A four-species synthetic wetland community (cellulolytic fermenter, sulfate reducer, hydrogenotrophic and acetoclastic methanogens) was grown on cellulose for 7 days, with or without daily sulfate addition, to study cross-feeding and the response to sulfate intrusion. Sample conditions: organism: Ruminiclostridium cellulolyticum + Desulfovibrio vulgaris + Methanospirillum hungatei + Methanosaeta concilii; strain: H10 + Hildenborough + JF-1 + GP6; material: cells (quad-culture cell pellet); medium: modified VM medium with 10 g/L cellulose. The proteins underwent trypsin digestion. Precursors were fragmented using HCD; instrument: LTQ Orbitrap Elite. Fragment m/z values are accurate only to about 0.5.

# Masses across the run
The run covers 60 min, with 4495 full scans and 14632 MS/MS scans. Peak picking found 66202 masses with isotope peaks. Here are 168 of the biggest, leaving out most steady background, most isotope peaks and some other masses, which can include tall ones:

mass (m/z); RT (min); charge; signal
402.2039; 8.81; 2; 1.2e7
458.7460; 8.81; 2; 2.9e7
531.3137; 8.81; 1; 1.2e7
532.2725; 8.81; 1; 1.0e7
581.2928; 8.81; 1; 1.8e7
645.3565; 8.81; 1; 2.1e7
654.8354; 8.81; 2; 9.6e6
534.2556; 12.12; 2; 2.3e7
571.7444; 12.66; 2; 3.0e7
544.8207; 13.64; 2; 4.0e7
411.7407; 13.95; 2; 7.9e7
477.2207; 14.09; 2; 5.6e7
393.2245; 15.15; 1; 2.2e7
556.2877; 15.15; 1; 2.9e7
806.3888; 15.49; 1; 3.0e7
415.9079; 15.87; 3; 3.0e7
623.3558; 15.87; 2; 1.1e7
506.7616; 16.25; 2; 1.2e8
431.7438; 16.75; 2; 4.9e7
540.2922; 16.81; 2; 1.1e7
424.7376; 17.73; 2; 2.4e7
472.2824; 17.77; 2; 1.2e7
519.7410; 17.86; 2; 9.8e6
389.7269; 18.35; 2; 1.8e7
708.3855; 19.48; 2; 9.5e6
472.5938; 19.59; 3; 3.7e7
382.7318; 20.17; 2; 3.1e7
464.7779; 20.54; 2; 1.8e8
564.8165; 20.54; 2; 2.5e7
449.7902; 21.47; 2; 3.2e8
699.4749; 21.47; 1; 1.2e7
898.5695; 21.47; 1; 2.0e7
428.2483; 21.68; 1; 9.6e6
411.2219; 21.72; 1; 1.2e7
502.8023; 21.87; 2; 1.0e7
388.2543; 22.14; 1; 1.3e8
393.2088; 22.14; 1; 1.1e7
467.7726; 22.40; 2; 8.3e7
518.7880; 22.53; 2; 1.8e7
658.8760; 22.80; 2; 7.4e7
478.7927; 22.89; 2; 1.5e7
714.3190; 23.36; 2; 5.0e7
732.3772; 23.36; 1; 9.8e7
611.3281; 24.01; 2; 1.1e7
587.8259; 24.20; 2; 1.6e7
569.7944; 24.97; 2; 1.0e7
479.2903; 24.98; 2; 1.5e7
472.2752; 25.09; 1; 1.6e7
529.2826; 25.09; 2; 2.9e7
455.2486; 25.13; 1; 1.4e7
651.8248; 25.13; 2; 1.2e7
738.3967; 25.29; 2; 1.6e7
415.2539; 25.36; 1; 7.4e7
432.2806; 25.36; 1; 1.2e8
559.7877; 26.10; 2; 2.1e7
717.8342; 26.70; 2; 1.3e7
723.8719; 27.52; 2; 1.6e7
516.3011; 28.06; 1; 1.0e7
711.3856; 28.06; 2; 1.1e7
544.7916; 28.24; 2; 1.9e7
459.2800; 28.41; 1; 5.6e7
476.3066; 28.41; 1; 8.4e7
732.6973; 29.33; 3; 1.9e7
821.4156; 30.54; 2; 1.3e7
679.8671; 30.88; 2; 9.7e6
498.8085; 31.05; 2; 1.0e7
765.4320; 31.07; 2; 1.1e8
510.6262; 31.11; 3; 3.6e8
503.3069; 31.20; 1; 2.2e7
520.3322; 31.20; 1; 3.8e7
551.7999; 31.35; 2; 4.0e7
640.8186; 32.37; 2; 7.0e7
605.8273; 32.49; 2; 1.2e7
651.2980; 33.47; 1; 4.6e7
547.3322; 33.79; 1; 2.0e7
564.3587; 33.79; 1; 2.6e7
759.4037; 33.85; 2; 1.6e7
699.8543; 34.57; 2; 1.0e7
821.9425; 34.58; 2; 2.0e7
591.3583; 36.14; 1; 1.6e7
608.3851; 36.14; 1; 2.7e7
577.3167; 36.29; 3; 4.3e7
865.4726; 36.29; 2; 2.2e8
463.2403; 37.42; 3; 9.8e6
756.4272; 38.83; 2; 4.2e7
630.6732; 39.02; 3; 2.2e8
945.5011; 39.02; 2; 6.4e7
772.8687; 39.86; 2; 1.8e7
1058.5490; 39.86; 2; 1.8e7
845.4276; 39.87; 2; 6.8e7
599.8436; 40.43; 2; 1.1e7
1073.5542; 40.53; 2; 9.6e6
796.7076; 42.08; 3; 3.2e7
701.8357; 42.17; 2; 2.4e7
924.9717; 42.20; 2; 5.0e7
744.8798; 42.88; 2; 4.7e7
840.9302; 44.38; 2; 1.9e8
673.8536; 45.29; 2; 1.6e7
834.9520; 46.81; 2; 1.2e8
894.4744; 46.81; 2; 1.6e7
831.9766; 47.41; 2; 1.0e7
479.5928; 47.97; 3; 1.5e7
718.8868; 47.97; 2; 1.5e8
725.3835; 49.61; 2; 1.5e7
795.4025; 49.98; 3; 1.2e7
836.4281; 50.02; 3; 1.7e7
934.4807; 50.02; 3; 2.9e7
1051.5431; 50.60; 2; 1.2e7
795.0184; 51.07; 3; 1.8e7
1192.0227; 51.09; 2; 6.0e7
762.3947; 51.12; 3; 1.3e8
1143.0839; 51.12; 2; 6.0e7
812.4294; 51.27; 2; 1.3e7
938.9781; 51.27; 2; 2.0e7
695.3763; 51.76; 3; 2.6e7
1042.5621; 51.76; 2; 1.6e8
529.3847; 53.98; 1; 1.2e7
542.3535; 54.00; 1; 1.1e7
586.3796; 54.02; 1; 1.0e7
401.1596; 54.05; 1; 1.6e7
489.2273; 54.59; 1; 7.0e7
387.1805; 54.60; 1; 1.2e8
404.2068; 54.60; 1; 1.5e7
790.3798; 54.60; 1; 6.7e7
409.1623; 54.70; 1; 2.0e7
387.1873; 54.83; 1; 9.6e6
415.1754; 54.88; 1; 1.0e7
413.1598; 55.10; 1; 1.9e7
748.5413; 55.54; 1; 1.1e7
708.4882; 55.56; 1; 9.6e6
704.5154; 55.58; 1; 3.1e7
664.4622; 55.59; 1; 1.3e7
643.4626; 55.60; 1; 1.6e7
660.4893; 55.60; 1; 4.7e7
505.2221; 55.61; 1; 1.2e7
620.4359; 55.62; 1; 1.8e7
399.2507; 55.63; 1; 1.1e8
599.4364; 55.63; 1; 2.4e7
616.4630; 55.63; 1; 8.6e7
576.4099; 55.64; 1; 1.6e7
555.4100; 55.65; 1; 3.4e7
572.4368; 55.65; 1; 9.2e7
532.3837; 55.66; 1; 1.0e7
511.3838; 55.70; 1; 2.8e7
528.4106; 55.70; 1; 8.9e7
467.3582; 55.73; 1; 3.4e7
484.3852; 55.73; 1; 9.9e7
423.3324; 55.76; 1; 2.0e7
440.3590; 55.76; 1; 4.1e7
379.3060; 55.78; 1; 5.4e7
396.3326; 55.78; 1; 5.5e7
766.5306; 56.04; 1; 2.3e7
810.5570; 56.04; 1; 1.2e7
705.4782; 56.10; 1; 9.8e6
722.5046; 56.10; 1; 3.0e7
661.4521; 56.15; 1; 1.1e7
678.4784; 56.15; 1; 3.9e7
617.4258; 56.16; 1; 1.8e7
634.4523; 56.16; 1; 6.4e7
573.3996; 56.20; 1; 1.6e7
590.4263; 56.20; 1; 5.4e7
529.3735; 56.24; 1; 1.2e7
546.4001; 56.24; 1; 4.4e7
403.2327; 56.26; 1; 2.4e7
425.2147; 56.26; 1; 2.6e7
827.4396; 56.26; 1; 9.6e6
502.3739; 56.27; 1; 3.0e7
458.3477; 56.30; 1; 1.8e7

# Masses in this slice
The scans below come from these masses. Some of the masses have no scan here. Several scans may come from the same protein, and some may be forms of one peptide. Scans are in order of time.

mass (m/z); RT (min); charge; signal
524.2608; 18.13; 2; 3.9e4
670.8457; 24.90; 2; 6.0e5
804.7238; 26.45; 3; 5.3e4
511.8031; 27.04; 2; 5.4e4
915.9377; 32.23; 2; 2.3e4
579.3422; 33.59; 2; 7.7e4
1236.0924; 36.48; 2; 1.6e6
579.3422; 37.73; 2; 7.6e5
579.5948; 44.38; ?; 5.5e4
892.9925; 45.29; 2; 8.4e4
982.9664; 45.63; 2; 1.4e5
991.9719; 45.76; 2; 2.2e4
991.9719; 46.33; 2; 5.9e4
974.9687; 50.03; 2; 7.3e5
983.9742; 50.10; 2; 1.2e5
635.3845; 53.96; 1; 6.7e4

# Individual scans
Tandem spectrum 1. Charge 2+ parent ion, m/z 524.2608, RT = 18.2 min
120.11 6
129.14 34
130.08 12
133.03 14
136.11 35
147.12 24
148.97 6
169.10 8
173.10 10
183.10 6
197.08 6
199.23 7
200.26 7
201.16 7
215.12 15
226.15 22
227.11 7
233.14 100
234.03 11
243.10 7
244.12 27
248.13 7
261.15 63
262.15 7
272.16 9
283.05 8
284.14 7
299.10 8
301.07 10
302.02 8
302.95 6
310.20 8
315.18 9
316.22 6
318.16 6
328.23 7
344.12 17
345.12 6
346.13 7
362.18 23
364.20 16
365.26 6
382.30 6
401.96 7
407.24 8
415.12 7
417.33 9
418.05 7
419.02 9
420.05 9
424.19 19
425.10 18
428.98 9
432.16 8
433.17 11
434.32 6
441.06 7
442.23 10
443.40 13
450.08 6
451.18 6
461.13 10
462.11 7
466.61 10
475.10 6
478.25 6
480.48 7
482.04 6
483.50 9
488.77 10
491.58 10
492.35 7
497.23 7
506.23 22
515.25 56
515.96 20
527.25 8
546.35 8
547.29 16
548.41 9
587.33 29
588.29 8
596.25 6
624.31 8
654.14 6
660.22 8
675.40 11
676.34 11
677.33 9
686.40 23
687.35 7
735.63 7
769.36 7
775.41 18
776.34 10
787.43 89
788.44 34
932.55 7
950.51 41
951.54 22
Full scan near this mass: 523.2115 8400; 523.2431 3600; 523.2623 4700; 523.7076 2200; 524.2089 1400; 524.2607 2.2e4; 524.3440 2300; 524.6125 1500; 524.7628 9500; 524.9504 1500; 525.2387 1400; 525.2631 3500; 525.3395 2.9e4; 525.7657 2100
Matches:
- PYTVYYNK, probability 0.99
From: Carboxyl-terminal protease (Ccel_2904, B8I898)
Explained peaks: y1 147.12, y3 424.19, y4 587.33, y5 686.40, y6 787.43, y7 950.51, b3 362.18, b5 624.31, y1-H2O 129.14, y3-NH3 407.24, y7-H2O 932.55, a2 233.14, y2-NH3 or b2-NH3 244.12, y2 or b2 261.15, precursor-H2O^2+ 515.25, immonium Y 136.11, y4 isotope 588.29, y5 isotope 687.35, y6 isotope 788.44, y7 isotope 951.54

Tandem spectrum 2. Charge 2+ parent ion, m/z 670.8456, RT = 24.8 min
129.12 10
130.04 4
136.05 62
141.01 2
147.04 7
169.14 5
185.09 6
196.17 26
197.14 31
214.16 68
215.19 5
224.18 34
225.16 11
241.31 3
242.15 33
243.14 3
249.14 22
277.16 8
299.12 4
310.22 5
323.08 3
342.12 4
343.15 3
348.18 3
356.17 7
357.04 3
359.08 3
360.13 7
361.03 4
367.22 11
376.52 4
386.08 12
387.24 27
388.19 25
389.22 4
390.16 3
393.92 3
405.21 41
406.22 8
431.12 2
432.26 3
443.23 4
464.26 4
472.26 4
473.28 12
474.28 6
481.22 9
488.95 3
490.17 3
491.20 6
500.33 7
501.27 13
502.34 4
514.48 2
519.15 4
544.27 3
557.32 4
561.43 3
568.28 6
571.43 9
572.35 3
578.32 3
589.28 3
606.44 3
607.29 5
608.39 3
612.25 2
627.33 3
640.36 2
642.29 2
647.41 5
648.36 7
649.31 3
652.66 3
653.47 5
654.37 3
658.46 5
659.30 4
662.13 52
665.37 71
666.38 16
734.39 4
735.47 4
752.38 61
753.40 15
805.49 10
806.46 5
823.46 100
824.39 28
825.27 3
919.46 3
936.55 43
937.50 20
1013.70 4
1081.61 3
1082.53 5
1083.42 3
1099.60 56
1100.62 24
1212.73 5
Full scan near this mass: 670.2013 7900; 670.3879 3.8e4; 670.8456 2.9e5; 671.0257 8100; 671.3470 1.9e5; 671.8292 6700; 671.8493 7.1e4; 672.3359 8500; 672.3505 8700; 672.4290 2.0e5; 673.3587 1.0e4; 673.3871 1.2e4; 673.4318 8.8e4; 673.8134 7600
Matches:
- QLYIASPSNGYK, probability 0.99
From: MurNAc-LAA domain-containing protein (Ccel_2221, B8I4Q9)
Explained peaks: y2 310.22, y3 367.22, y4 481.22, y5 568.28, y6 665.37, y7 752.38, y8 823.46, y9 936.55, y10 1099.60, y11 1212.73, b2 242.15, b3 405.21, b5 589.28, y1-H2O 129.12, y4-NH3 464.26, y6-H2O 647.41, y7-H2O 734.39, y8-H2O 805.49, y9-NH3 919.46, y10-H2O 1081.61, y10-NH3 1082.53, b2-H2O 224.18, b3-H2O 387.24, b4-H2O 500.33, b4-NH3 501.27, b5-H2O 571.43, b6-H2O 658.46, a2 214.16, a5 561.43, precursor-H2O^2+ 662.13, immonium Y 136.05, b3 isotope 406.22, b4-NH3 isotope 502.34, y6 isotope 666.38, y7 isotope 753.40, y8 isotope 824.39, y9 isotope 937.50, y10-NH3 isotope 1083.42, y10 isotope 1100.62

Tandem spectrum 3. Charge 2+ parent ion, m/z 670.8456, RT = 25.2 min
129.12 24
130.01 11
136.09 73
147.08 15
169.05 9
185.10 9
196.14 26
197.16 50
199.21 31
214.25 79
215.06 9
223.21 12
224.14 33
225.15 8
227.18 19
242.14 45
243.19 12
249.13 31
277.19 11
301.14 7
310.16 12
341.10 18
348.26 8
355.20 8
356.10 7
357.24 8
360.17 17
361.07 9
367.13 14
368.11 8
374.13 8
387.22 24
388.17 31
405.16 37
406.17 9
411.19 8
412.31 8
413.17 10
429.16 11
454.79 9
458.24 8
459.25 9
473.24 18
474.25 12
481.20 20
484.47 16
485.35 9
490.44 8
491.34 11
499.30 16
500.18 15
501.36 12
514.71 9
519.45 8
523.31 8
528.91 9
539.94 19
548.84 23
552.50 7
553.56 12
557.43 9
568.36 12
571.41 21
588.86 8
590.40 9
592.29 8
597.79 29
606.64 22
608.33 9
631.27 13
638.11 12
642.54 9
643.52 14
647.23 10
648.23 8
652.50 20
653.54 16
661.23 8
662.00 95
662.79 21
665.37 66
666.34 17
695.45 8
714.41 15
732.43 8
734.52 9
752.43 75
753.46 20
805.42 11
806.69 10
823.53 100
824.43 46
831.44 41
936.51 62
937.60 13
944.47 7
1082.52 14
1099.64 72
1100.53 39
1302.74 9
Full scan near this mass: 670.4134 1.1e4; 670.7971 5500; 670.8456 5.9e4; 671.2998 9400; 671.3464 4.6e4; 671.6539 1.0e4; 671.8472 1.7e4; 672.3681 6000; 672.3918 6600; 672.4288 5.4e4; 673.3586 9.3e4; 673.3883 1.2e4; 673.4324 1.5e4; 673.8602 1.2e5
Same precursor as scan 2 and at about the same time. Shared peaks include that scan's y3, y4, y5, y6, y7, y8, y9 and y10.
Matches:
- QLYIASPSNGYK, probability 0.99
From: MurNAc-LAA domain-containing protein (Ccel_2221, B8I4Q9)
Explained peaks: y1 147.08, y2 310.16, y3 367.13, y4 481.20, y5 568.36, y6 665.37, y7 752.43, y8 823.53, y8^2+ 412.31, y9 936.51, y10 1099.64, b2 242.14, b3 405.16, y1-H2O 129.12, y8-H2O 805.42, y10-NH3 1082.52, b2-H2O 224.14, b3-H2O 387.22, b3-NH3 388.17, b5-H2O 571.41, a2 214.25, a4 490.44, precursor-H2O^2+ 662.00, immonium Y 136.09, b3 isotope 406.17, y6 isotope 666.34, y7 isotope 753.46, y8 isotope 824.43, y9 isotope 937.60, y10 isotope 1100.53

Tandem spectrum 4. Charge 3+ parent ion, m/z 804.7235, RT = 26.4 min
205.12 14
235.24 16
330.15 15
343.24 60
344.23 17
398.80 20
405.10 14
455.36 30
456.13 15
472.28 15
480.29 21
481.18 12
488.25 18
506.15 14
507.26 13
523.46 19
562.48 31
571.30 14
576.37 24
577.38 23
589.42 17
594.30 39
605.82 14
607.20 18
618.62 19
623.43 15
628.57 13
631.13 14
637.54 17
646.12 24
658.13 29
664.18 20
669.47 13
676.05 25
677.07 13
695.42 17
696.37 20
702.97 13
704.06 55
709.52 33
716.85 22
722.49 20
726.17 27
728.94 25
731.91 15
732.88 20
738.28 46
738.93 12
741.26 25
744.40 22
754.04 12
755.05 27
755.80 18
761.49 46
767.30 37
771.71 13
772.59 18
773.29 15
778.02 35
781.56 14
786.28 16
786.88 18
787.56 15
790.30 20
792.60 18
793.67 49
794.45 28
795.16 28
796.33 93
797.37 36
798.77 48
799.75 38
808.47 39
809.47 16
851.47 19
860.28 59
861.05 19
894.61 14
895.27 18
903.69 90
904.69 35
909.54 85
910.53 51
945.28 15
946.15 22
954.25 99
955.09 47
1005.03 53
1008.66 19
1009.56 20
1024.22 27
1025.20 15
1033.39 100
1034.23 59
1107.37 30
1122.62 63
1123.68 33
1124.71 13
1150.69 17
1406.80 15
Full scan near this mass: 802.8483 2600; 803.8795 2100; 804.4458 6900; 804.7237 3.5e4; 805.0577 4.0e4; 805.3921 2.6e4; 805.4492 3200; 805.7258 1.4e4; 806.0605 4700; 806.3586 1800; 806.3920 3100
Matches:
- LSM(ox)GTTSNPTGNINVLSDNHPAR, probability 0.99
From: MurNAc-LAA domain-containing protein (Ccel_2221, B8I4Q9)
Explained peaks: y3 343.24, y4 480.29, y5 594.30, y6 709.52, y7 796.33, y7^2+ 398.80, y8 909.54, y8^2+ 455.36, y9 1008.66, y10 1122.62, y11^2+ 618.62, y13 1406.80, y13^2+ 704.06, y16^2+ 860.28, y17^2+ 903.69, y18^2+ 954.25, y20^2+ 1033.39, y21^3+ 738.28, y22^3+ 767.30, b4 405.10, b5 506.15, b6 607.20, b8 808.47, b13^2+ 646.12, b14^2+ 702.97, y5-H2O 576.37, b3-H2O 330.15, b5-H2O 488.25, b8-H2O 790.30, b11-H2O^2+ 523.46, b12^2+ or b6-H2O 589.42, precursor-H2O^3+ 798.77, y7 isotope 797.37, b8 isotope 809.47, y8 isotope 910.53, y10 isotope 1123.68

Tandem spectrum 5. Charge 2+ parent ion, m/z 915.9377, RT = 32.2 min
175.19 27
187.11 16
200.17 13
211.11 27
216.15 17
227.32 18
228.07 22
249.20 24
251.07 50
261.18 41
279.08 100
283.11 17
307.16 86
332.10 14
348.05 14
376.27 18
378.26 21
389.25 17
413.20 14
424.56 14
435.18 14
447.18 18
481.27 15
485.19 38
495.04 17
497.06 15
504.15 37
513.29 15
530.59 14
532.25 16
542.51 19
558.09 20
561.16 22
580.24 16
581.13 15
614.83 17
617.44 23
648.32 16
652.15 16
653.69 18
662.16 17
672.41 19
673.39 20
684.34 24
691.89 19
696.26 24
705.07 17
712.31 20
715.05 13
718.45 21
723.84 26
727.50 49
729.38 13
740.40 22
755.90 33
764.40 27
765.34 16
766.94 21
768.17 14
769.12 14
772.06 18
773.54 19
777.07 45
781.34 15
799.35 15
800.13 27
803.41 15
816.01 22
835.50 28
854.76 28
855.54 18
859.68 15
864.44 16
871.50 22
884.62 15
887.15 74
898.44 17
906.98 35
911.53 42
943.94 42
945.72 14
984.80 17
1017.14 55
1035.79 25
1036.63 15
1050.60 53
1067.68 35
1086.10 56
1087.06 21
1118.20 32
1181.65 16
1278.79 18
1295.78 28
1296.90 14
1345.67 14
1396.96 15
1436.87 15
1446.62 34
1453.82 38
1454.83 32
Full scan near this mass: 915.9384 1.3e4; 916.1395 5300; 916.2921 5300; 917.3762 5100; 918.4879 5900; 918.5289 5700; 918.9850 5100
Matches:
- DYVGTNMSQAFIDKNK, probability 0.99
From: cellulase (Ccel_0735, B8I7V7)
Explained peaks: y2 261.18, y3 389.25, y4 504.15, y5 617.44, y7 835.50, y9 1050.60, y10 1181.65, y11 1295.78, y11^2+ 648.32, y13 1453.82, y13^2+ 727.50, y14^2+ 777.07, b2 279.08, b3 378.26, b4 435.18, b7 781.34, b10 1067.68, a2 251.07, y6 or b7-NH3 764.40, precursor-H2O^2+ 906.98, y11 isotope 1296.90, y13 isotope 1454.83

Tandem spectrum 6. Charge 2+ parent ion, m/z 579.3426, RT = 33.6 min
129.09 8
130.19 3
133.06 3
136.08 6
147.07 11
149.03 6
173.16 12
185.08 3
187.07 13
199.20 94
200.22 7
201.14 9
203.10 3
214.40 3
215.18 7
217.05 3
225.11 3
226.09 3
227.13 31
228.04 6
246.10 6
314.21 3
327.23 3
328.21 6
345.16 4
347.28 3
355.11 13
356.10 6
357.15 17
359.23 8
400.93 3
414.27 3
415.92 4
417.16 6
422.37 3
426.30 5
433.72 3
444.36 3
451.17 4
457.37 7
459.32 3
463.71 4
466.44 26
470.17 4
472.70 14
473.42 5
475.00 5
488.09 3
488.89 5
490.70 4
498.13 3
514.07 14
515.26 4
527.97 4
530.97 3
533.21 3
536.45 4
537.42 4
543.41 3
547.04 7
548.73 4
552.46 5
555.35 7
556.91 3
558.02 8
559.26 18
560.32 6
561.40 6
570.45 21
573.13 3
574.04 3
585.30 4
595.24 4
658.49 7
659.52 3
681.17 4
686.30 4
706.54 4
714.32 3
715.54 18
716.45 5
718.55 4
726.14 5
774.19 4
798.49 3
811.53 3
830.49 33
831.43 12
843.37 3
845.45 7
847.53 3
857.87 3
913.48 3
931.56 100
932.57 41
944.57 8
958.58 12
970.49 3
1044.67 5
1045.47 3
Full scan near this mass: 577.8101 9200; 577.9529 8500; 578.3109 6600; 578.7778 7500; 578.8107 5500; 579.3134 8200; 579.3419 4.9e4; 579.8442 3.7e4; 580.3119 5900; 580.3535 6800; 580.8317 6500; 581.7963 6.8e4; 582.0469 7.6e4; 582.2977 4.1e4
Matches:
- LITDGVAEIVK, probability 0.99
From: MurNAc-LAA domain-containing protein (Ccel_2221, B8I4Q9)
Explained peaks: y1 147.07, y2 246.10, y3 359.23, y5 559.26, y7 715.54, y8 830.49, y9 931.56, y9^2+ 466.44, b2 227.13, b3 328.21, y1-H2O 129.09, y9-H2O 913.48, a2 199.20, precursor-H2O^2+ 570.45, y5 isotope 560.32, y7 isotope 716.45, y8 isotope 831.43, y9 isotope 932.57

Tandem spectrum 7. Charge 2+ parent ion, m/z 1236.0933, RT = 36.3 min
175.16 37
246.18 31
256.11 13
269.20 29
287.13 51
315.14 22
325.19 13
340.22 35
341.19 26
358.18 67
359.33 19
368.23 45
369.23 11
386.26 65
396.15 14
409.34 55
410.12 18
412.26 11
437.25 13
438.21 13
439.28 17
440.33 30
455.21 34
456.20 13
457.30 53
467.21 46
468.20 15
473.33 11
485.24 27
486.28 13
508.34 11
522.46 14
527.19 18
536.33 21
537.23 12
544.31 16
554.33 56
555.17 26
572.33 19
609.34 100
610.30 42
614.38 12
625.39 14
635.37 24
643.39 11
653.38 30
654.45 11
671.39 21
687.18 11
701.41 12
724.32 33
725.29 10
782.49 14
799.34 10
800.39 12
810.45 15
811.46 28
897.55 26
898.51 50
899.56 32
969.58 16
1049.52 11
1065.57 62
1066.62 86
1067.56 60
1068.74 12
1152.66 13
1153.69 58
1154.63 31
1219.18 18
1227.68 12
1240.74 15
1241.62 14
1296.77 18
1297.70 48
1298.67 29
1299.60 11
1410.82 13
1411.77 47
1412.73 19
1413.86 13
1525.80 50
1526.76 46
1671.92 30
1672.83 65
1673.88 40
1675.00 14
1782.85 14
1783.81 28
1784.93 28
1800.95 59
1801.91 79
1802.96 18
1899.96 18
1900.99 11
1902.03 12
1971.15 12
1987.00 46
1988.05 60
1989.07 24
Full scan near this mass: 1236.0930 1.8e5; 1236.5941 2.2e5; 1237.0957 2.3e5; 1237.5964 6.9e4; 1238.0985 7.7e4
Matches: unassigned

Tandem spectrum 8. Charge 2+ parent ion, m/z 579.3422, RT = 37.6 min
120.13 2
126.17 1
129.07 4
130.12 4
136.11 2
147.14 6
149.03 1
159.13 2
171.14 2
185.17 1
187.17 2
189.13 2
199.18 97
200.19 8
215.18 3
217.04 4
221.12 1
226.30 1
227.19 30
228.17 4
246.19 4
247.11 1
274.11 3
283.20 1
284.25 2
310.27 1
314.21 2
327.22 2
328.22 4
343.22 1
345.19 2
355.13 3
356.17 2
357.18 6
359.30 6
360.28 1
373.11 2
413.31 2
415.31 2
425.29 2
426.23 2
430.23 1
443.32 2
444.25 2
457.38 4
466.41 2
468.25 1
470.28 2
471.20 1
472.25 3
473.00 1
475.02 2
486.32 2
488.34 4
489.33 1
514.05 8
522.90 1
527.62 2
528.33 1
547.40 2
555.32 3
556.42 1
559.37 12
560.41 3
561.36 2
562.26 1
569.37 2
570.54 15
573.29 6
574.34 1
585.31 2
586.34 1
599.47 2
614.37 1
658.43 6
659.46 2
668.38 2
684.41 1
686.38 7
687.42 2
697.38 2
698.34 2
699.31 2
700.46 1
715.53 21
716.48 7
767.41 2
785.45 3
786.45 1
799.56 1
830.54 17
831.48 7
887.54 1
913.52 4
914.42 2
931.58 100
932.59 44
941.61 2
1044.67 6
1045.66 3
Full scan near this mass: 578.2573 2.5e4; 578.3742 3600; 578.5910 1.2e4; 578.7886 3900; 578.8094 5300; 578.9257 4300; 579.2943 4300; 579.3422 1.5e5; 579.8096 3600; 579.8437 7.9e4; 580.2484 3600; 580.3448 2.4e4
The same precursor as scan 6, but 4 min later. The peaks in common include scan 6's y1, y2, y3, y5, y7, y8, y9 and y9^2+.
Matches:
- LITDGVAEIVK, probability 0.99
From: MurNAc-LAA domain-containing protein (Ccel_2221, B8I4Q9)
Explained peaks: y1 147.14, y2 246.19, y3 359.30, y4 488.34, y5 559.37, y6 658.43, y7 715.53, y8 830.54, y9 931.58, y9^2+ 466.41, y10 1044.67, b2 227.19, b3 328.22, y1-H2O 129.07, y4-H2O 470.28, y7-H2O 697.38, y9-H2O 913.52, a2 199.18, precursor-H2O^2+ 570.54, y3 isotope 360.28, y4 isotope 489.33, y5 isotope 560.41, y6 isotope 659.46, y7 isotope 716.48, y8 isotope 831.48, y9-H2O isotope 914.42, y9 isotope 932.59, y10 isotope 1045.66

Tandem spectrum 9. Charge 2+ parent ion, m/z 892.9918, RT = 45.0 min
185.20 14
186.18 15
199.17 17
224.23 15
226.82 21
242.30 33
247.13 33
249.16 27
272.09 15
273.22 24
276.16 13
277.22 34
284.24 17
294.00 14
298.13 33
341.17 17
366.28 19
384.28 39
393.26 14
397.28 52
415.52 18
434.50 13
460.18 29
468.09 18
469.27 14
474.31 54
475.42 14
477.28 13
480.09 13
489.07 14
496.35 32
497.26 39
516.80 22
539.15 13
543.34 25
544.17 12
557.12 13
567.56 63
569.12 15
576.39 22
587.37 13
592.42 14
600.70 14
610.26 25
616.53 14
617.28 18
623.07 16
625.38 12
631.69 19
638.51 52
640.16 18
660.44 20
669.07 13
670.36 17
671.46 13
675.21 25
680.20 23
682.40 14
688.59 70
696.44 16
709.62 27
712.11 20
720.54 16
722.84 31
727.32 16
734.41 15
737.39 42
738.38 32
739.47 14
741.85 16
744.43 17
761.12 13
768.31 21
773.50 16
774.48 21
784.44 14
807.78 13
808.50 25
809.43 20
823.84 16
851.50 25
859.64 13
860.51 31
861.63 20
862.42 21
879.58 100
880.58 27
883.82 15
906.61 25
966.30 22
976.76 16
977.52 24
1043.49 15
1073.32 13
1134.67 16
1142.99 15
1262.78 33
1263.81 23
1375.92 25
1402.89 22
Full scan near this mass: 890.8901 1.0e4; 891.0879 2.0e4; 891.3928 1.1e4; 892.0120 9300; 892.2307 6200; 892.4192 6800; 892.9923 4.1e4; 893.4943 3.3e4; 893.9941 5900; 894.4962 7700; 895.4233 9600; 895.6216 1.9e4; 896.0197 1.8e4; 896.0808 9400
Matches:
- KIPEAVVAAPTGQLYLD, probability 0.99
From: MurNAc-LAA domain-containing protein (Ccel_2221, B8I4Q9)
Explained peaks: y2 247.13, y8 906.61, y9 977.52, b2 242.30, b6 638.51, b7 737.39, b8 808.50, b9 879.58, b10 976.76, b12 1134.67, b13 1262.78, b14 1375.92, b14^2+ 688.59, b2-H2O 224.23, b7-NH3 720.54, b9 isotope 880.58, b13 isotope 1263.81

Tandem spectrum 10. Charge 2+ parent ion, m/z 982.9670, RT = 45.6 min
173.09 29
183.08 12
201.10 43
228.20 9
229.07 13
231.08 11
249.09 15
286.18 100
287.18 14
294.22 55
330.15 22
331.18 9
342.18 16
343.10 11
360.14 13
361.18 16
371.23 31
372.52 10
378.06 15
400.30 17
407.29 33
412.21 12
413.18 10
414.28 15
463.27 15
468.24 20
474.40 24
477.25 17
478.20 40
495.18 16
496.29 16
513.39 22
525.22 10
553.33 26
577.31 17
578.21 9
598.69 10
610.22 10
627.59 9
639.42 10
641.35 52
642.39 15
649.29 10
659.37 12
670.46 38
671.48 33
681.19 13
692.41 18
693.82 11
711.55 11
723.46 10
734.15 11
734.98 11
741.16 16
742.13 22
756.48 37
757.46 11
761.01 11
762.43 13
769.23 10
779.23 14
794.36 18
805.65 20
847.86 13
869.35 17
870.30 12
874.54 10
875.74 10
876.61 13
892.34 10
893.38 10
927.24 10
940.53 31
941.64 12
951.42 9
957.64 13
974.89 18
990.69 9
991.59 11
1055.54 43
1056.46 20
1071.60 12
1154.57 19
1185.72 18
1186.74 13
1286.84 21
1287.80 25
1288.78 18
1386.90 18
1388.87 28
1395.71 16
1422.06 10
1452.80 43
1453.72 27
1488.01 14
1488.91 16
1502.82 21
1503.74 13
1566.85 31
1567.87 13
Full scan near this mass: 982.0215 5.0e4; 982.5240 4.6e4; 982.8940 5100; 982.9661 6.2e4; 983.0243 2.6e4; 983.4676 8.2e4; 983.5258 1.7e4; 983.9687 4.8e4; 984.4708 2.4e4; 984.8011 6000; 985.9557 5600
Matches:
- LGDLNGD(-h2o)GSVDALDYAIM(ox)K, probability 0.60
- LGDLNGDGS(-h2o)VDALDYAIM(ox)K, probability 0.25
From: cellulase (Ccel_0735, B8I7V7)
Explained peaks (top candidate): y2 294.22, y3 407.29, y4 478.20, y5 641.35, y6 756.48, y7 869.35, y8 940.53, y9 1055.54, y10 1154.57, y13 1395.71, y14 1452.80, y15 1566.85, b3 286.18, b5 513.39, b5-NH3 496.29, b6-NH3 553.33, b7-H2O 649.29, b9-NH3 794.36, a4 371.23, a7 639.42, y5 isotope 642.39, y6 isotope 757.46, y7 isotope 870.30, y8 isotope 941.64, y9 isotope 1056.46, y14 isotope 1453.72, y15 isotope 1567.87

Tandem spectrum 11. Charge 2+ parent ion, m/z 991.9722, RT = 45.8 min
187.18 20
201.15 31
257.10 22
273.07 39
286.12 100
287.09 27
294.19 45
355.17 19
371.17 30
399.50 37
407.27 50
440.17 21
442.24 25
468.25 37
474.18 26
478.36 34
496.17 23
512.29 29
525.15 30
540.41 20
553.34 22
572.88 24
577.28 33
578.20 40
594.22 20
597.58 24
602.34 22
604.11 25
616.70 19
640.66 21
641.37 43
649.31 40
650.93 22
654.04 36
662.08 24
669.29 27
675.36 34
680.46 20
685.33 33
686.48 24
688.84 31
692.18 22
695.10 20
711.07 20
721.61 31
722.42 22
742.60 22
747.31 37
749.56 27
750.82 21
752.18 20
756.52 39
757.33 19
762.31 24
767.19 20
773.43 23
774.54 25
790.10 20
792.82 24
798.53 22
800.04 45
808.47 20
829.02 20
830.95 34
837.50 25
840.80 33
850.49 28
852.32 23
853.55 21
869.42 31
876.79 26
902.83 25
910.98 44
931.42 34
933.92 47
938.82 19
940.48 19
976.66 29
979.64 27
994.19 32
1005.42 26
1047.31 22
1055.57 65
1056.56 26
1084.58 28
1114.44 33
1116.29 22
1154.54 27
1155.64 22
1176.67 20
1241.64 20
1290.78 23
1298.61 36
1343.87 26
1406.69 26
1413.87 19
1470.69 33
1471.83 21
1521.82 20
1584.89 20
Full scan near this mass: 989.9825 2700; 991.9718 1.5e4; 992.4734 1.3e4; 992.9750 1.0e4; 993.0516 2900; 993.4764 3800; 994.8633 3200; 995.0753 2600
Matches:
- LGDLNGDGSVDALDYAIM(ox)K, probability 0.99
From: cellulase (Ccel_0735, B8I7V7)
Explained peaks: y2 294.19, y3 407.27, y4 478.36, y5 641.37, y6 756.52, y7 869.42, y8 940.48, y9 1055.57, y10 1154.54, y11 1241.64, y12 1298.61, y14 1470.69, y15 1584.89, b3 286.12, b7 685.33, b12 1114.44, b6-NH3 553.34, y6 isotope 757.33, y9 isotope 1056.56, y10 isotope 1155.64, y14 isotope 1471.83

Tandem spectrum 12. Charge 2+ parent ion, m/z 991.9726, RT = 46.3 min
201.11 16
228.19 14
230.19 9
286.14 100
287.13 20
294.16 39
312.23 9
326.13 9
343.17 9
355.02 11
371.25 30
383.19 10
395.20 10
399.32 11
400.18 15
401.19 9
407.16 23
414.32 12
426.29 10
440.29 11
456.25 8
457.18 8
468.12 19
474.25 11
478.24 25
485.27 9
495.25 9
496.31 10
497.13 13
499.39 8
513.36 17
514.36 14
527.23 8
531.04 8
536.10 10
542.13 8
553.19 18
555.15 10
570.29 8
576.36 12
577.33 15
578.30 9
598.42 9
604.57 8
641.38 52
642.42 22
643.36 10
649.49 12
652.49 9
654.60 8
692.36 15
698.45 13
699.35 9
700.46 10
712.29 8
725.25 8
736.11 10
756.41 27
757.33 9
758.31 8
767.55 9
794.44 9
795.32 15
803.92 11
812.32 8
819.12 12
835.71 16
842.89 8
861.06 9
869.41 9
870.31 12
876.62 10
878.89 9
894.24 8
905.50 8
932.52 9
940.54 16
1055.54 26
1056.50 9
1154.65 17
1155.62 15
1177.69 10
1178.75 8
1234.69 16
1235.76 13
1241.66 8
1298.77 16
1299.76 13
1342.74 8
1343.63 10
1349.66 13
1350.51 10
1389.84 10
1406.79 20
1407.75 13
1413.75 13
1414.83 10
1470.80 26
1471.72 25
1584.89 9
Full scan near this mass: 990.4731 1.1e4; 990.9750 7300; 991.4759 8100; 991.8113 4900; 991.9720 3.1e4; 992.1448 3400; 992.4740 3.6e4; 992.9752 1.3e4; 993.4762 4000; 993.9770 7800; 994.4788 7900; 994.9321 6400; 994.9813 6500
Same precursor as scan 11 and at about the same time. Recurring here: scan 11's y7, y8, y9, y10, y11, y12, y14 and y15.
Matches:
- LGDLNGDGSVDALDYAIM(ox)K, probability 0.99
From: cellulase (Ccel_0735, B8I7V7)
Explained peaks: y2 294.16, y3 407.16, y4 478.24, y5 641.38, y6 756.41, y7 869.41, y8 940.54, y9 1055.54, y10 1154.65, y11 1241.66, y12 1298.77, y13 1413.75, y14 1470.80, y14^2+ 736.11, y15 1584.89, b3 286.14, b4 399.32, b5 513.36, b6 570.29, b14 1342.74, b5-H2O 495.25, b5-NH3 496.31, a4 371.25, a5 485.27, y5 isotope 642.42, y6 isotope 757.33, y9 isotope 1056.50, y10 isotope 1155.62, y12 isotope 1299.76, y13 isotope 1414.83, y14 isotope 1471.72

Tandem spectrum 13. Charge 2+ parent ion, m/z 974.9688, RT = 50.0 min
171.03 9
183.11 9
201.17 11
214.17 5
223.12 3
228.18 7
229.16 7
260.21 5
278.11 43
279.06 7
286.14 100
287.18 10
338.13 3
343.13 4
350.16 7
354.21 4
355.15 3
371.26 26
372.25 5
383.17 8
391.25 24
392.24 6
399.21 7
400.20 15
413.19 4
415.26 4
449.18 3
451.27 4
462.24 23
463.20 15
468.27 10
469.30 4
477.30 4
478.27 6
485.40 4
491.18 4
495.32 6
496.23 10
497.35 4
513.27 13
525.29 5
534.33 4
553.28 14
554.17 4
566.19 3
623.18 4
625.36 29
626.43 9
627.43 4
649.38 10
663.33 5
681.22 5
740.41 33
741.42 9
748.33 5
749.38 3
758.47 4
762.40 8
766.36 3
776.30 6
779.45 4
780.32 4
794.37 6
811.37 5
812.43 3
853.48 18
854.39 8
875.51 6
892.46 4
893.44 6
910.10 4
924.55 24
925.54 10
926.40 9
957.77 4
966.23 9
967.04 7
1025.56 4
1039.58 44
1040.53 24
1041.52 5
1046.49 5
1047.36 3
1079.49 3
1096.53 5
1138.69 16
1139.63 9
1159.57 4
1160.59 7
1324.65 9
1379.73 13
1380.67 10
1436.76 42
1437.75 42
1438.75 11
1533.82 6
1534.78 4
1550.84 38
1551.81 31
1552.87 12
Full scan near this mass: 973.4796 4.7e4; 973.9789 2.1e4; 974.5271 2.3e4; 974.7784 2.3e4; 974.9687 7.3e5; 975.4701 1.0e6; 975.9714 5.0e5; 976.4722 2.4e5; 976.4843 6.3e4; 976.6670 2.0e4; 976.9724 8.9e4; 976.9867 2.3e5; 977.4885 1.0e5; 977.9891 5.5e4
Against scan 11, this peptide measures about 34.01 Da lighter. The peaks in common include scan 11's b3. Shifted by that mass: that scan's y14 to 1436.76, y15 to 1550.84.
Matches:
- LGDLNGD(-h2o)GSVDALDYAIMK, probability 0.65
- LGDLNGDGS(-h2o)VDALDYAIMK, probability 0.20
From: cellulase (Ccel_0735, B8I7V7)
Explained peaks (top candidate): y2 278.11, y3 391.25, y4 462.24, y5 625.36, y6 740.41, y7 853.48, y8 924.55, y9 1039.58, y10 1138.69, y13 1379.73, y14 1436.76, y15 1550.84, b2 171.03, b3 286.14, b4 399.21, b5 513.27, b9 811.37, b11 1025.56, b12 1096.53, b14 1324.65, y2-H2O 260.21, y15-NH3 1533.82, b5-H2O 495.32, b5-NH3 496.23, b6-NH3 553.28, b7-H2O 649.38, b9-NH3 794.37, b10-H2O 892.46, b10-NH3 893.44, b12-NH3 1079.49, a4 371.26, a5 485.40, precursor-H2O^2+ 966.23, y3 isotope 392.24, b5-NH3 isotope 497.35, b6-NH3 isotope 554.17, y5 isotope 626.43, y6 isotope 741.42, y7 isotope 854.39, y8 isotope 925.54, y9 isotope 1040.53, y10 isotope 1139.63, y13 isotope 1380.67, y14 isotope 1437.75, y15-NH3 isotope 1534.78, y15 isotope 1551.81

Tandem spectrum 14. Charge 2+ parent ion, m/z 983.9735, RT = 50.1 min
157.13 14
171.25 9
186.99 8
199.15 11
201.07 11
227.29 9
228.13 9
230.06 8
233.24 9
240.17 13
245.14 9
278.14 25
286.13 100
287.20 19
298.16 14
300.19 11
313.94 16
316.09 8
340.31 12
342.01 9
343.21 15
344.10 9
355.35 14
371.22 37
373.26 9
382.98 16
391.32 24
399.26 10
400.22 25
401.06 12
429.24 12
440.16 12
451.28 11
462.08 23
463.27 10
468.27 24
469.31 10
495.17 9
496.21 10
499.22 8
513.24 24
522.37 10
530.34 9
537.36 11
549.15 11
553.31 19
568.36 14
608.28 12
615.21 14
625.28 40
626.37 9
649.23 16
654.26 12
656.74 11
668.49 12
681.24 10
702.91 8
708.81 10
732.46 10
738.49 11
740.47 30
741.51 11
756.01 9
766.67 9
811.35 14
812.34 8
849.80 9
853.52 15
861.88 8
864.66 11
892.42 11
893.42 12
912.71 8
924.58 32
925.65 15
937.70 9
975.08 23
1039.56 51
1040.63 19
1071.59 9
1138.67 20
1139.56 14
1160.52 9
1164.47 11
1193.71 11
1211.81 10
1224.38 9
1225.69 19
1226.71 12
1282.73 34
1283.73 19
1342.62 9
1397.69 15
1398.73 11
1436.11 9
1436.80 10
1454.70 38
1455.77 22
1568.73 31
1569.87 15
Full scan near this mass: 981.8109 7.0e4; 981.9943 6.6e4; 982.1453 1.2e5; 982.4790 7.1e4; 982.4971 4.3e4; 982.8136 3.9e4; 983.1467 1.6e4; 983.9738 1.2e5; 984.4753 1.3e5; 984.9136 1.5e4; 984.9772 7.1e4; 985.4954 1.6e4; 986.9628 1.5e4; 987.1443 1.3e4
Relative to scan 11, the neutral mass is about 16.00 Da lighter. Shared peaks include that scan's b3. Moved by the same mass: scan 11's y2 to 278.14, y3 to 391.32, y5 to 625.28, y6 to 740.47, y7 to 853.52.
Matches:
- LGDLNGDGSVDALDYAIMK, probability 0.99
From: cellulase (Ccel_0735, B8I7V7)
Explained peaks: y2 278.14, y3 391.32, y5 625.28, y6 740.47, y7 853.52, y8 924.58, y9 1039.56, y10 1138.67, y11 1225.69, y12 1282.73, y13 1397.69, y14 1454.70, y15 1568.73, b2 171.25, b3 286.13, b4 399.26, b5 513.24, b14 1342.62, y3-H2O 373.26, b5-H2O 495.17, b5-NH3 496.21, b6-NH3 553.31, b9-H2O 811.35, a4 371.22, precursor-H2O^2+ 975.08, y5 isotope 626.37, y6 isotope 741.51, y8 isotope 925.65, y9 isotope 1040.63, y10 isotope 1139.56, y11 isotope 1226.71, y12 isotope 1283.73, y13 isotope 1398.73, y14 isotope 1455.77, y15 isotope 1569.87

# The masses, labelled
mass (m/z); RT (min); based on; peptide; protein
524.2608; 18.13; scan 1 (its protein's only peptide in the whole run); PYTVYYNK; Carboxyl-terminal protease (B8I898) (rests on one peptide)
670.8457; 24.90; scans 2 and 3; QLYIASPSNGYK; MurNAc-LAA domain-containing protein (B8I4Q9)
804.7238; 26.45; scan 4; LSM(ox)GTTSNPTGNINVLSDNHPAR; MurNAc-LAA domain-containing protein (B8I4Q9)
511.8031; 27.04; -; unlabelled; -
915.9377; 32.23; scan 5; DYVGTNMSQAFIDKNK; cellulase (B8I7V7)
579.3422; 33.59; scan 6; LITDGVAEIVK; MurNAc-LAA domain-containing protein (B8I4Q9)
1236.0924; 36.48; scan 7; unlabelled; -
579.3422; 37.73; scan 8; LITDGVAEIVK; MurNAc-LAA domain-containing protein (B8I4Q9)
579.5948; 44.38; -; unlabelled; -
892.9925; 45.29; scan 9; KIPEAVVAAPTGQLYLD; MurNAc-LAA domain-containing protein (B8I4Q9)
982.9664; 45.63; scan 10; LGDLNGD(-h2o)GSVDALDYAIM(ox)K (site uncertain); cellulase (B8I7V7)
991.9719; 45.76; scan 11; LGDLNGDGSVDALDYAIM(ox)K; cellulase (B8I7V7)
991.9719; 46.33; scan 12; LGDLNGDGSVDALDYAIM(ox)K; cellulase (B8I7V7)
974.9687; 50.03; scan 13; LGDLNGD(-h2o)GSVDALDYAIMK (site uncertain); cellulase (B8I7V7)
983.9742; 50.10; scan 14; LGDLNGDGSVDALDYAIMK; cellulase (B8I7V7)
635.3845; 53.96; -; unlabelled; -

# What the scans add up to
- Scans 2, 3, 4, 6, 8 and 9: 4 peptides of MurNAc-LAA domain-containing protein (Ccel_2221, B8I4Q9). These scans cover residues 151-190, 199-209 and 435-446 of its 997 residues.
- Scans 5, 10, 11, 12, 13 and 14: 2 peptides of cellulase (Ccel_0735, B8I7V7). These scans cover residues 85-100 and 702-720 of its 757 residues.